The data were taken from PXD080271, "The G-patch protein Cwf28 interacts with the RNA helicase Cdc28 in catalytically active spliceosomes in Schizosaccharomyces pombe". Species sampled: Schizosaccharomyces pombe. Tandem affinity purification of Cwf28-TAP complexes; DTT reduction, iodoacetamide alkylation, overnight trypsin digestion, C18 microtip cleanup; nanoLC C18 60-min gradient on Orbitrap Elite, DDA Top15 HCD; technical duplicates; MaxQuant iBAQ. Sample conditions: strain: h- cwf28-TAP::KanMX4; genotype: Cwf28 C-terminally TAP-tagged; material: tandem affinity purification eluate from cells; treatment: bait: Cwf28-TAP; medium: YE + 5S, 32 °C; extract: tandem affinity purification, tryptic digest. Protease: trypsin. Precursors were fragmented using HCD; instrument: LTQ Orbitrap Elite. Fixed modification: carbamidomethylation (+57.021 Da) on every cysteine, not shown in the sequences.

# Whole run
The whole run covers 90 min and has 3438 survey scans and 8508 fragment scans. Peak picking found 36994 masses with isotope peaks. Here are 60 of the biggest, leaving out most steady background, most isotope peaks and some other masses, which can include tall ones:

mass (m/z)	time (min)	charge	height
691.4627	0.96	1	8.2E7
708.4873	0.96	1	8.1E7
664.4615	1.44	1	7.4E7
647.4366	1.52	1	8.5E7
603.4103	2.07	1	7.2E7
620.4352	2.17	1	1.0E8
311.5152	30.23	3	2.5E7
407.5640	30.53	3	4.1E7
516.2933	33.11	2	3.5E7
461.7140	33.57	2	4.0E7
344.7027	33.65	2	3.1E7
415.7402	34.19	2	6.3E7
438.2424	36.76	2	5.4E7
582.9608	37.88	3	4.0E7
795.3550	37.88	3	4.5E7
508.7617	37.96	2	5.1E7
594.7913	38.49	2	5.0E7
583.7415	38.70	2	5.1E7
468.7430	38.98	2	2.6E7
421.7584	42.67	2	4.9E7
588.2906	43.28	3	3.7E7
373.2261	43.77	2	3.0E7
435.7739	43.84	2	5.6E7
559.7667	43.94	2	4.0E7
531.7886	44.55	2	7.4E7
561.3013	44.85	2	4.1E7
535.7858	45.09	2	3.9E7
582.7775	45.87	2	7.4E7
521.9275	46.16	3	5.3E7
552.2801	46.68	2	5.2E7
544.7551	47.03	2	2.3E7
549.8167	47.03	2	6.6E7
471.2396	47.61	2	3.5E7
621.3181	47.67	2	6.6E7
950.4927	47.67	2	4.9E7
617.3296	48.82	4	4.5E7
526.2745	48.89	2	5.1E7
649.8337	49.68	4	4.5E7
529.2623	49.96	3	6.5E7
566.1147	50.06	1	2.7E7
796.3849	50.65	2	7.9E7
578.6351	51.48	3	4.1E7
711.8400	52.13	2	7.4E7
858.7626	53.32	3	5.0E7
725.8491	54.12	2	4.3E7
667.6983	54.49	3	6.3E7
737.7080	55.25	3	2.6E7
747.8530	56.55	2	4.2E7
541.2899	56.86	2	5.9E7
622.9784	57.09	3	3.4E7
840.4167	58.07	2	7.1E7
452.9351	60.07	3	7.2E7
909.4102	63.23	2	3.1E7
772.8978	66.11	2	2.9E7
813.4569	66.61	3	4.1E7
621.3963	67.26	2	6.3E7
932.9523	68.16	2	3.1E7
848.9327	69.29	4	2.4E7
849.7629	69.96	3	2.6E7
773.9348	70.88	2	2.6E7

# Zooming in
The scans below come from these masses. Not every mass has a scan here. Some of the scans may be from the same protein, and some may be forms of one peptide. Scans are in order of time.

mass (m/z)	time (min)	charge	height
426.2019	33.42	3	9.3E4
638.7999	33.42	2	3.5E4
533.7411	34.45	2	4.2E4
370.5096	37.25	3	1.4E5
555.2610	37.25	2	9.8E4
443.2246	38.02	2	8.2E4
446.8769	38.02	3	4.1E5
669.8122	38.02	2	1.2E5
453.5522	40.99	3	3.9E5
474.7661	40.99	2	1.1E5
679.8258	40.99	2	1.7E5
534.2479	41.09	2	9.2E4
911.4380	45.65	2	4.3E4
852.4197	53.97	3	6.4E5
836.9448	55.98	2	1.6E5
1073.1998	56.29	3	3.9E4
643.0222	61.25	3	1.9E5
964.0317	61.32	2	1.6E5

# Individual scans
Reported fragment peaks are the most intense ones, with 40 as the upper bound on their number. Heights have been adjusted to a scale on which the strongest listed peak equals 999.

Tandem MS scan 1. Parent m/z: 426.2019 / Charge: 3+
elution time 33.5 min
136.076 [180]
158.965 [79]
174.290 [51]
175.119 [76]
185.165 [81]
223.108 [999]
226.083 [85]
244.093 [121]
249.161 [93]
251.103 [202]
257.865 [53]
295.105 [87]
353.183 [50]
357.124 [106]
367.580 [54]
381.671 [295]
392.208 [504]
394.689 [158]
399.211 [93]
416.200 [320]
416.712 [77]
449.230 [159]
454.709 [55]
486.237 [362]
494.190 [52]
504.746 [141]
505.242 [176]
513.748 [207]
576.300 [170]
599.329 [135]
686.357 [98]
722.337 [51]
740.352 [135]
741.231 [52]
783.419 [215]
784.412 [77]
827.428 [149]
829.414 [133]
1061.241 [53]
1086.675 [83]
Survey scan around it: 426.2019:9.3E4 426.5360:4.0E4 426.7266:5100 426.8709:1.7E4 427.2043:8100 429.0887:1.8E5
What each peak is:
m/z 175.12: y1 +R
m/z 399.21: y3 +SH
m/z 486.24: y4 +S
m/z 599.33: y5 +L
m/z 686.36: y6 +S
m/z 783.42: y7 +P
m/z 392.21: y7^2+
m/z 449.23: y8^2+ +N
m/z 513.75: y9^2+ +E
m/z 251.10: b2 +SY
m/z 494.19: b4 +EN
m/z 504.75: y9-H2O^2+
m/z 505.24: y9-NH3^2+
m/z 223.11: a2
m/z 226.08: internal EN-H2O
m/z 244.09: internal EN
m/z 136.08: Imm-Y
Candidate peptides:
1. SYENPSLSSHR: 99%
Source protein: Uncharacterized RING finger protein C16G5.03 (SPBC16G5.03, O60117)

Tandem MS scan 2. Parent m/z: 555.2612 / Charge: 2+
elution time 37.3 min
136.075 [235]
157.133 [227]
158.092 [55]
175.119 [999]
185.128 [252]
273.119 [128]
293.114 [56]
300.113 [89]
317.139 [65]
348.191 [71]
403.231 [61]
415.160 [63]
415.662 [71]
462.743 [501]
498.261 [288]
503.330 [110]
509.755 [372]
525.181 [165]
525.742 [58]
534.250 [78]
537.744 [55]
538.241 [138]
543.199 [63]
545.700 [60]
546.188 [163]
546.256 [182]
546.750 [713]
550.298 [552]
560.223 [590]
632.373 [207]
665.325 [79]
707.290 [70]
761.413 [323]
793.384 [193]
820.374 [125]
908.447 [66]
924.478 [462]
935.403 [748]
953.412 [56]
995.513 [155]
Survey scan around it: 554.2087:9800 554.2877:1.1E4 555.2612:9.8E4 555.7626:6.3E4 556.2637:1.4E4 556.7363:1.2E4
What each peak is:
m/z 175.12: y1 +R
m/z 403.23: y3 +LD
m/z 550.30: y4 +F
m/z 665.33: y5 +D
m/z 793.38: y6 +Q
m/z 317.14: b2 +CR
m/z 560.22: b4 +QD
m/z 707.29: b5 +F
m/z 820.37: b6 +L
m/z 935.40: b7 +D
m/z 158.09: y1-NH3
m/z 273.12: y2-NH3
m/z 300.11: b2-NH3
m/z 543.20: b4-NH3
m/z 546.26: precursor-H2O^2+
m/z 546.75: precursor-NH3^2+
Candidate peptides:
1. CRQDFLDR: 99%
Source protein: Large ribosomal subunit protein eL21B (rpl2102, O42706) (or a close relative)

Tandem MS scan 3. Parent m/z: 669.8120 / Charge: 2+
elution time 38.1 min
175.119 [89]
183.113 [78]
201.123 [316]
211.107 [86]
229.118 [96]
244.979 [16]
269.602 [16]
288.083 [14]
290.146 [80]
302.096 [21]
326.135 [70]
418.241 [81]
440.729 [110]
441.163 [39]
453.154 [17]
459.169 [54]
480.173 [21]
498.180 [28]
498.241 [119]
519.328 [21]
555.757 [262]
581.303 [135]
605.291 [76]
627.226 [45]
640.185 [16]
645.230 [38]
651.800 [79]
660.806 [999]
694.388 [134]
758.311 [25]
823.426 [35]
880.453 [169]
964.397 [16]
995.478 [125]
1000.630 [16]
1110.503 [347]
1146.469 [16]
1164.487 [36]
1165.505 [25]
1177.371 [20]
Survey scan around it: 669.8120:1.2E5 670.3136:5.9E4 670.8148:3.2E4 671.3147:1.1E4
What each peak is:
m/z 175.12: y1 +R
m/z 290.15: y2 +D
m/z 418.24: y3 +K
m/z 581.30: y4 +Y
m/z 694.39: y5 +L
m/z 823.43: y6 +E
m/z 880.45: y7 +G
m/z 440.73: y7^2+
m/z 995.48: y8 +D
m/z 498.24: y8^2+
m/z 1110.50: y9 +D
m/z 555.76: y9^2+
m/z 605.29: y10^2+ +V
m/z 229.12: b2 +EV
m/z 459.17: b4 +DD
m/z 645.23: b6 +GE
m/z 758.31: b7 +L
m/z 211.11: b2-H2O
m/z 326.14: b3-H2O
m/z 441.16: b4-H2O
m/z 498.18: b5-H2O
m/z 627.23: b6-H2O
m/z 201.12: a2
m/z 660.81: precursor-H2O^2+
m/z 288.08: internal DDG
m/z 302.10: internal DGE
Candidate peptides:
1. EVDDGELYKDR: 99%
Source protein: Pre-mRNA-splicing factor cwf22 (cwf22, Q9P6R9)

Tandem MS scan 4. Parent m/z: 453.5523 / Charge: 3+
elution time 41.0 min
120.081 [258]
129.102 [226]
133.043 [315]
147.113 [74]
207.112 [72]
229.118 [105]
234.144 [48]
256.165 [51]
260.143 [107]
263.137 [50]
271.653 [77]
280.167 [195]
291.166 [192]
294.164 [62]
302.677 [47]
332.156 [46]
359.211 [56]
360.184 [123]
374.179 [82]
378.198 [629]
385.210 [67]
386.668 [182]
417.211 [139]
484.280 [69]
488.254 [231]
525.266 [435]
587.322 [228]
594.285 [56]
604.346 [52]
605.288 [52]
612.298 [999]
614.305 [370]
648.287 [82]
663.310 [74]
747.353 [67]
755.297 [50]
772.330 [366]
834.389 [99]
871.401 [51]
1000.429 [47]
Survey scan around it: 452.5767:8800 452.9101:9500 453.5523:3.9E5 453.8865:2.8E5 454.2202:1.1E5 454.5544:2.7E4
What each peak is:
m/z 147.11: y1 +K
m/z 234.14: y2 +S
m/z 291.17: y3 +G
m/z 378.20: y4 +S
m/z 525.27: y5 +F
m/z 263.14: y5^2+
m/z 612.30: y6 +S
m/z 772.33: y7 +C
m/z 386.67: y7^2+
m/z 871.40: y8 +V
m/z 614.31: y11^2+ +KVE
m/z 260.14: b2 +MK
m/z 359.21: b3 +V
m/z 488.25: b4 +E
m/z 587.32: b5 +V
m/z 294.16: b5^2+
m/z 747.35: b6 +C
m/z 374.18: b6^2+
m/z 834.39: b7 +S
m/z 129.10: y1-H2O
m/z 360.18: y4-H2O
m/z 594.29: y6-H2O
m/z 755.30: y7-NH3
m/z 229.12: internal VE
m/z 120.08: Imm-F
m/z 133.04: Imm-C(cam)
Candidate peptides:
1. MKVEVCSFSGSK: 99%
Source protein: Large ribosomal subunit protein eL24A (rpl2401, Q92354) (or a close relative)

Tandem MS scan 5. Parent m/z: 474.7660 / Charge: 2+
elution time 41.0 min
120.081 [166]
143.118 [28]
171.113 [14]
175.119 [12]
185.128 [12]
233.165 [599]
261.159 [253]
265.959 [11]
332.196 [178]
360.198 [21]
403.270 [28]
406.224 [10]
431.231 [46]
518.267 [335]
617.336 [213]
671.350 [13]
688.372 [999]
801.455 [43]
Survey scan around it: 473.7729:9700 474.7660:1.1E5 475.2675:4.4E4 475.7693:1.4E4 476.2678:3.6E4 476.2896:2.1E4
What each peak is:
m/z 261.16: b2 +LF
m/z 688.37: b6
m/z 671.35: b6-NH3
m/z 233.17: a2
m/z 120.08: Imm-F
Candidate peptides:
1. LFVRGDNK: 50%
2. something else: 50%
Source protein: Large ribosomal subunit protein eL24A (rpl2401, Q92354) (or a close relative), if the peptide is right

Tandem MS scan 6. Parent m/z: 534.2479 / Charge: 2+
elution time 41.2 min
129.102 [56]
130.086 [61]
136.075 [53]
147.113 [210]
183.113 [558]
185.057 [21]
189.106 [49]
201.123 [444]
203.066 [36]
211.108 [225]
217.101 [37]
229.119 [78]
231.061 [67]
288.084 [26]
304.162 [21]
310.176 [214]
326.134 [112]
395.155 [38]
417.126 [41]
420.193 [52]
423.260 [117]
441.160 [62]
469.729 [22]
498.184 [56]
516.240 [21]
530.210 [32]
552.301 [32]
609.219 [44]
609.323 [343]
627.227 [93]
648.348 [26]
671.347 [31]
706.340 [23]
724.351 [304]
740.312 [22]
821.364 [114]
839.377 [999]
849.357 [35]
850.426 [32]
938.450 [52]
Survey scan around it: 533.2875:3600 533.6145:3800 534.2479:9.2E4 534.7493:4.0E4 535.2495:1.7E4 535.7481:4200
Compared with scan 3, the neutral mass is about 271.13 Da lighter. Recurring here: scan 3's b2. Moved by the same mass: that scan's y3 to 147.11 (y1 here), y4 to 310.18 (y2 here), y5 to 423.26 (y3 here), y6 to 552.30 (y4 here), y7 to 609.32 (y5 here).
What each peak is:
m/z 147.11: y1 +K
m/z 310.18: y2 +Y
m/z 423.26: y3 +L
m/z 552.30: y4 +E
m/z 609.32: y5 +G
m/z 724.35: y6 +D
m/z 839.38: y7 +D
m/z 420.19: y7^2+
m/z 938.45: y8 +V
m/z 469.73: y8^2+
m/z 229.12: b2 +EV
m/z 129.10: y1-H2O
m/z 130.09: y1-NH3
m/z 706.34: y6-H2O
m/z 821.36: y7-H2O
m/z 211.11: b2-H2O
m/z 326.13: b3-H2O
m/z 441.16: b4-H2O
m/z 498.18: b5-H2O
m/z 627.23: b6-H2O
m/z 740.31: b7-H2O
m/z 201.12: a2
m/z 203.07: internal DD-CO
m/z 231.06: internal DD
m/z 288.08: internal DDG
m/z 417.13: internal DDGE
m/z 136.08: Imm-Y
Candidate peptides:
1. EVDDGELYK: 99%
Source protein: Pre-mRNA-splicing factor cwf22 (cwf22, Q9P6R9)

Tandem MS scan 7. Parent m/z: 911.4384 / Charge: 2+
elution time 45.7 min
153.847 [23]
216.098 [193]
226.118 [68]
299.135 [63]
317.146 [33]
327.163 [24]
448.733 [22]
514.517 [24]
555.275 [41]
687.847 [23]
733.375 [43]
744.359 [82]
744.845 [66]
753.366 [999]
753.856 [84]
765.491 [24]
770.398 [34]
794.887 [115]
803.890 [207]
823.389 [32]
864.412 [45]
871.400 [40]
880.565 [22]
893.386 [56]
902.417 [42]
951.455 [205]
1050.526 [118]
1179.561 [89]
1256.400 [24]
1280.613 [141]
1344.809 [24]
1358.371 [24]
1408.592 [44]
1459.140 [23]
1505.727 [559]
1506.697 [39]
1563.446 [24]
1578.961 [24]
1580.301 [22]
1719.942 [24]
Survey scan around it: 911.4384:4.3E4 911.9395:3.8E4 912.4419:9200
What each peak is:
m/z 733.38: y6
m/z 864.41: y7 +M
m/z 951.46: y8 +S
m/z 1050.53: y9 +V
m/z 1179.56: y10 +E
m/z 1280.61: y11 +T
m/z 1505.73: y13 +PQ
m/z 753.37: y13^2+
m/z 803.89: y14^2+ +T
m/z 216.10: b2 +NT
m/z 317.15: b3 +T
m/z 871.40: b8
m/z 744.36: y13-H2O^2+
m/z 744.85: y13-NH3^2+
m/z 794.89: y14-H2O^2+
m/z 299.14: b3-H2O
m/z 902.42: precursor-H2O^2+
m/z 226.12: internal PQ
m/z 327.16: internal TPQ
m/z 555.28: internal PQTEV
Candidate peptides:
1. NTTPQTEVSMEQTSLR: 99%
Source protein: Protein transport protein sec1 (sec1, O94590)

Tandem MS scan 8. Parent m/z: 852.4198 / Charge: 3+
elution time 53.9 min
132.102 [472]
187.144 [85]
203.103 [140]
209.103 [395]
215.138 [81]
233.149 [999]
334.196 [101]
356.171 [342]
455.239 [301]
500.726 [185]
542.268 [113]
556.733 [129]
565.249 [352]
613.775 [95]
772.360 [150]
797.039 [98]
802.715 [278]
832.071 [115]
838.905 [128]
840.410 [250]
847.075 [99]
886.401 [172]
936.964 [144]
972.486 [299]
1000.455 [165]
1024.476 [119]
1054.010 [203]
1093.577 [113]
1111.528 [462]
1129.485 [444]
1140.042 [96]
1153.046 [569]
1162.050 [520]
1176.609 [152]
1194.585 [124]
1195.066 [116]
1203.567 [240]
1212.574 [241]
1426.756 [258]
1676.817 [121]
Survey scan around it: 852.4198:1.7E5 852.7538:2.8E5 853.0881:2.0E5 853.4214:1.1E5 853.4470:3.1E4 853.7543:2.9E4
What each peak is:
m/z 132.10: y1 +I
m/z 233.15: y2 +T
m/z 334.20: y3 +T
m/z 1426.76: y13
m/z 209.10: b2 +AH
m/z 356.17: b3 +F
m/z 455.24: b4 +V
m/z 542.27: b5 +S
m/z 772.36: b7 +TE
m/z 886.40: b8 +N
m/z 1000.46: b9 +N
m/z 500.73: b9^2+
m/z 1129.49: b10 +E
m/z 565.25: b10^2+
m/z 613.78: b11^2+ +P
m/z 838.91: b15^2+
m/z 936.96: b17^2+ +PV
m/z 972.49: b18^2+ +A
m/z 1054.01: b19^2+ +Y
m/z 1111.53: b20^2+ +D
m/z 1162.05: b21^2+ +T
m/z 1212.57: b22^2+ +T
m/z 215.14: y2-H2O
m/z 556.73: b10-NH3^2+
m/z 1153.05: b21-H2O^2+
m/z 1203.57: b22-H2O^2+
m/z 203.10: internal TT
Candidate peptides:
1. AHFVSTENNEPVTLHPVAYDTTI: 99%
Source protein: Large ribosomal subunit protein eL21B (rpl2102, O42706) (or a close relative)

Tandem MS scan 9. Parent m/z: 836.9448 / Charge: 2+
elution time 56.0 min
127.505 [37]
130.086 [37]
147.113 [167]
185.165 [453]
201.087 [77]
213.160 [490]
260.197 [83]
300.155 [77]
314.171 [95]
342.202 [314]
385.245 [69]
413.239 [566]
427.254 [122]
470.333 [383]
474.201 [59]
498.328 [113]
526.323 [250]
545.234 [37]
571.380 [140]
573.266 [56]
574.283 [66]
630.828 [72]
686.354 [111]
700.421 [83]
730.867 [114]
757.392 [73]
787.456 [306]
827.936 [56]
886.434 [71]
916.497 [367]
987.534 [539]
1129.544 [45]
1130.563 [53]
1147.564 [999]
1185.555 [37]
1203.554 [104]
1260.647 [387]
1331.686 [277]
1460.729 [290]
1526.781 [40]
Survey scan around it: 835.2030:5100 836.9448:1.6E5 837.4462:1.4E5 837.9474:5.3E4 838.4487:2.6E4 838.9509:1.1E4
What each peak is:
m/z 147.11: y1 +K
m/z 260.20: y2 +I
m/z 470.33: y4 +PL
m/z 571.38: y5 +T
m/z 700.42: y6 +E
m/z 787.46: y7 +S
m/z 916.50: y8 +E
m/z 987.53: y9 +A
m/z 1147.56: y10 +C
m/z 574.28: y10^2+
m/z 1260.65: y11 +L
m/z 630.83: y11^2+
m/z 1331.69: y12 +A
m/z 1460.73: y13 +E
m/z 730.87: y13^2+
m/z 213.16: b2 +LV
m/z 342.20: b3 +E
m/z 413.24: b4 +A
m/z 526.32: b5 +L
m/z 686.35: b6 +C
m/z 757.39: b7 +A
m/z 886.43: b8 +E
m/z 1203.55: b11 +SET
m/z 1526.78: b14 +PLI
m/z 130.09: y1-NH3
m/z 1129.54: y10-H2O
m/z 185.17: a2
m/z 385.25: a4
m/z 498.33: a5
m/z 827.94: precursor-H2O^2+
m/z 201.09: internal EA
m/z 300.16: internal VEA
m/z 314.17: internal EAL
m/z 474.20: internal EALC
Candidate peptides:
1. LVEALCAESETPLIK: 99%
Source protein: Small ribosomal subunit protein eS12A (rps1201, O14062)

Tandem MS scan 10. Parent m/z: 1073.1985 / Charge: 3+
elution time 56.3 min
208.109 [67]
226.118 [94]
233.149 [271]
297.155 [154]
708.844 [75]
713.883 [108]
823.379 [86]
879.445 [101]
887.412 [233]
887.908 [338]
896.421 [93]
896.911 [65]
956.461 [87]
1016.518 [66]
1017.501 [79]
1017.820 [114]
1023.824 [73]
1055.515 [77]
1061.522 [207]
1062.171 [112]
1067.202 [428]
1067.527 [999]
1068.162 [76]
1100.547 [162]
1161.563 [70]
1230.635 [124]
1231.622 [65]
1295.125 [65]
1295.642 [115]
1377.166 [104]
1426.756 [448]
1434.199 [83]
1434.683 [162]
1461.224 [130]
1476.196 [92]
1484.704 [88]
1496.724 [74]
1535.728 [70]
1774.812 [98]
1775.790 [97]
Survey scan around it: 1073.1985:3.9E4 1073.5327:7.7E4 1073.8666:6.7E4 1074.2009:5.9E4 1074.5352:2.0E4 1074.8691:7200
Against scan 8, this peptide measures about 662.34 Da heavier. Shared peaks include that scan's y2 and y13. Moved by the same mass, divided by the ion's charge: that scan's b7 to 1434.68 (b14 here), b10^2+ to 896.42 (b17^2+ here).
What each peak is:
m/z 233.15: y2 +TI
m/z 879.45: y8
m/z 1016.52: y9 +H
m/z 1230.64: y11 +TL
m/z 1426.76: y13 +PV
m/z 713.88: y13^2+
m/z 1100.55: y20^2+
m/z 1461.22: y27^2+
m/z 1496.72: y28^2+ +A
m/z 226.12: b2 +QP
m/z 297.16: b3 +A
m/z 1434.68: b14
m/z 896.42: b17^2+ +NNE
m/z 208.11: b2-H2O
m/z 708.84: b14-H2O^2+
m/z 823.38: b16-NH3^2+
m/z 1774.81: b17-NH3
m/z 887.41: b17-H2O^2+
m/z 887.91: b17-NH3^2+
m/z 1161.56: b22-NH3^2+
m/z 1295.13: b25-NH3^2+
m/z 1434.20: b27-NH3^2+
m/z 1484.70: b28-NH3^2+
m/z 1067.20: precursor-H2O^3+
m/z 1067.53: precursor-NH3^3+
Candidate peptides:
1. QPAPPATAHFVSTENNEPVTLHPVAYDTTI: 90%
Source protein: Large ribosomal subunit protein eL21B (rpl2102, O42706)

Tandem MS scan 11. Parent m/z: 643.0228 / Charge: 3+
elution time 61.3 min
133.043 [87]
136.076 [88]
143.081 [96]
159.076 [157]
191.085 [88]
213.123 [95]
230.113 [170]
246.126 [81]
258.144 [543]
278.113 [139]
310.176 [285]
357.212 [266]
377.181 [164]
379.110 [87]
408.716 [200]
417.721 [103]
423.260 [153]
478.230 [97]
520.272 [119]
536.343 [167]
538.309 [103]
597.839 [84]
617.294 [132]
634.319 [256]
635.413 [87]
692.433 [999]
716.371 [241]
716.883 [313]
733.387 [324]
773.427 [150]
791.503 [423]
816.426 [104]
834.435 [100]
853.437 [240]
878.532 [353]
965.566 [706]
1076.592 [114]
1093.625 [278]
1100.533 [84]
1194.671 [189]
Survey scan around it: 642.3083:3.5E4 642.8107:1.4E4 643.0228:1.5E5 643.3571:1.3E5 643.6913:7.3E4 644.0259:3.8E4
What each peak is:
m/z 310.18: y2 +YK
m/z 423.26: y3 +I
m/z 536.34: y4 +L
m/z 635.41: y5 +V
m/z 692.43: y6 +G
m/z 791.50: y7 +V
m/z 878.53: y8 +S
m/z 965.57: y9 +S
m/z 1093.63: y10 +Q
m/z 1194.67: y11 +T
m/z 597.84: y11^2+
m/z 159.08: b2 +TG
m/z 258.14: b3 +V
m/z 357.21: b4 +V
m/z 520.27: b5 +Y
m/z 634.32: b6 +N
m/z 733.39: b7 +V
m/z 834.44: b8 +T
m/z 1076.59: y10-NH3
m/z 538.31: y10-H2O^2+
m/z 617.29: b6-NH3
m/z 816.43: b8-H2O
m/z 230.11: internal TQ
m/z 278.11: internal YN
m/z 377.18: internal VYN
m/z 478.23: internal YNVT
m/z 136.08: Imm-Y
Candidate peptides:
1. TGVVYNVTQSSVGVLIYK: 99%
Source protein: Large ribosomal subunit protein eL21B (rpl2102, O42706) (or a close relative)

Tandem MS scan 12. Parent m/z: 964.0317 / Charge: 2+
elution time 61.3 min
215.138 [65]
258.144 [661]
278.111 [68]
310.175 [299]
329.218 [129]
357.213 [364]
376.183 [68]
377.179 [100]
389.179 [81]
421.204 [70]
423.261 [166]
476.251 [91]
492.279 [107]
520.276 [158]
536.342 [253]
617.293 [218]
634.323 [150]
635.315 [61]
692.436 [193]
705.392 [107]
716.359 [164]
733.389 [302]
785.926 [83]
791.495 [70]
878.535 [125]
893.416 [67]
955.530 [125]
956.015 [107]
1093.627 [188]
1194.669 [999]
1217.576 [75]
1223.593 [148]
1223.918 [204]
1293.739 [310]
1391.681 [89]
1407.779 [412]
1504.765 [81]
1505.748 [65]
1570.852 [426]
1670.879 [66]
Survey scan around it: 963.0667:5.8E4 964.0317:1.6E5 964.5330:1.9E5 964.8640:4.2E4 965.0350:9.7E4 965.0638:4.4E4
The same neutral mass as scan 11, in a different charge state and at about the same time. Recurring here: that scan's y2, y3, y4, y6, y7, y8, y10 and y11.
What each peak is:
m/z 310.18: y2 +YK
m/z 423.26: y3 +I
m/z 536.34: y4 +L
m/z 692.44: y6 +GV
m/z 791.50: y7 +V
m/z 878.54: y8 +S
m/z 1093.63: y10 +QS
m/z 1194.67: y11 +T
m/z 1293.74: y12 +V
m/z 1407.78: y13 +N
m/z 1570.85: y14 +Y
m/z 785.93: y14^2+
m/z 258.14: b3 +TGV
m/z 357.21: b4 +V
m/z 520.28: b5 +Y
m/z 634.32: b6 +N
m/z 733.39: b7 +V
m/z 617.29: b6-NH3
m/z 716.36: b7-NH3
m/z 329.22: a4
m/z 492.28: a5
m/z 705.39: a7
m/z 278.11: internal YN
m/z 377.18: internal VYN
m/z 476.25: internal VVYN
Candidate peptides:
1. TGVVYNVTQSSVGVLIYK: 99%
Source protein: Large ribosomal subunit protein eL21B (rpl2102, O42706) (or a close relative)

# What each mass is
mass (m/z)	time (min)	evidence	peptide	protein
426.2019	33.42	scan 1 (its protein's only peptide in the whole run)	SYENPSLSSHR	SPBC16G5.03 (rests on one peptide)
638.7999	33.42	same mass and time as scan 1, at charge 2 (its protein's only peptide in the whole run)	SYENPSLSSHR	SPBC16G5.03 (rests on one peptide)
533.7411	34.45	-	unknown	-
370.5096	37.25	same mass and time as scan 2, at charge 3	CRQDFLDR	rpl2102 (or a close relative)
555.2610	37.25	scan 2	CRQDFLDR	rpl2102 (or a close relative)
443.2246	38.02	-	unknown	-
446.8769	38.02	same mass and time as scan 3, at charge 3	EVDDGELYKDR	cwf22
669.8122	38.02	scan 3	EVDDGELYKDR	cwf22
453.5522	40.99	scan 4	MKVEVCSFSGSK	rpl2401 (or a close relative)
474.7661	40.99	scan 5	LFVRGDNK (uncertain)	rpl2401 (or a close relative), if the peptide is right
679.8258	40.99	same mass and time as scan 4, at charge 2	MKVEVCSFSGSK	rpl2401 (or a close relative)
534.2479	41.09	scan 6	EVDDGELYK	cwf22
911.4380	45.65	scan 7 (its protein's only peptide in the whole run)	NTTPQTEVSMEQTSLR	sec1 (rests on one peptide)
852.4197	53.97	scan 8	AHFVSTENNEPVTLHPVAYDTTI	rpl2102 (or a close relative)
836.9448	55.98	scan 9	LVEALCAESETPLIK	rps1201
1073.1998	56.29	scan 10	QPAPPATAHFVSTENNEPVTLHPVAYDTTI	rpl2102
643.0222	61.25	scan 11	TGVVYNVTQSSVGVLIYK	rpl2102 (or a close relative)
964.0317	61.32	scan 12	TGVVYNVTQSSVGVLIYK	rpl2102 (or a close relative)

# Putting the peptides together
- Scans 2, 8, 10, 11 and 12: 4 peptides of Large ribosomal subunit protein eL21B (rpl2102, O42706). These scans cover residues 61-78, 101-108 and 131-160 of its 160 residues. 3 of the peptides could also come from a close relative.
- Scans 3 and 6: 2 peptides of Pre-mRNA-splicing factor cwf22 (cwf22, Q9P6R9). These scans cover residues 863-873 of its 887 residues.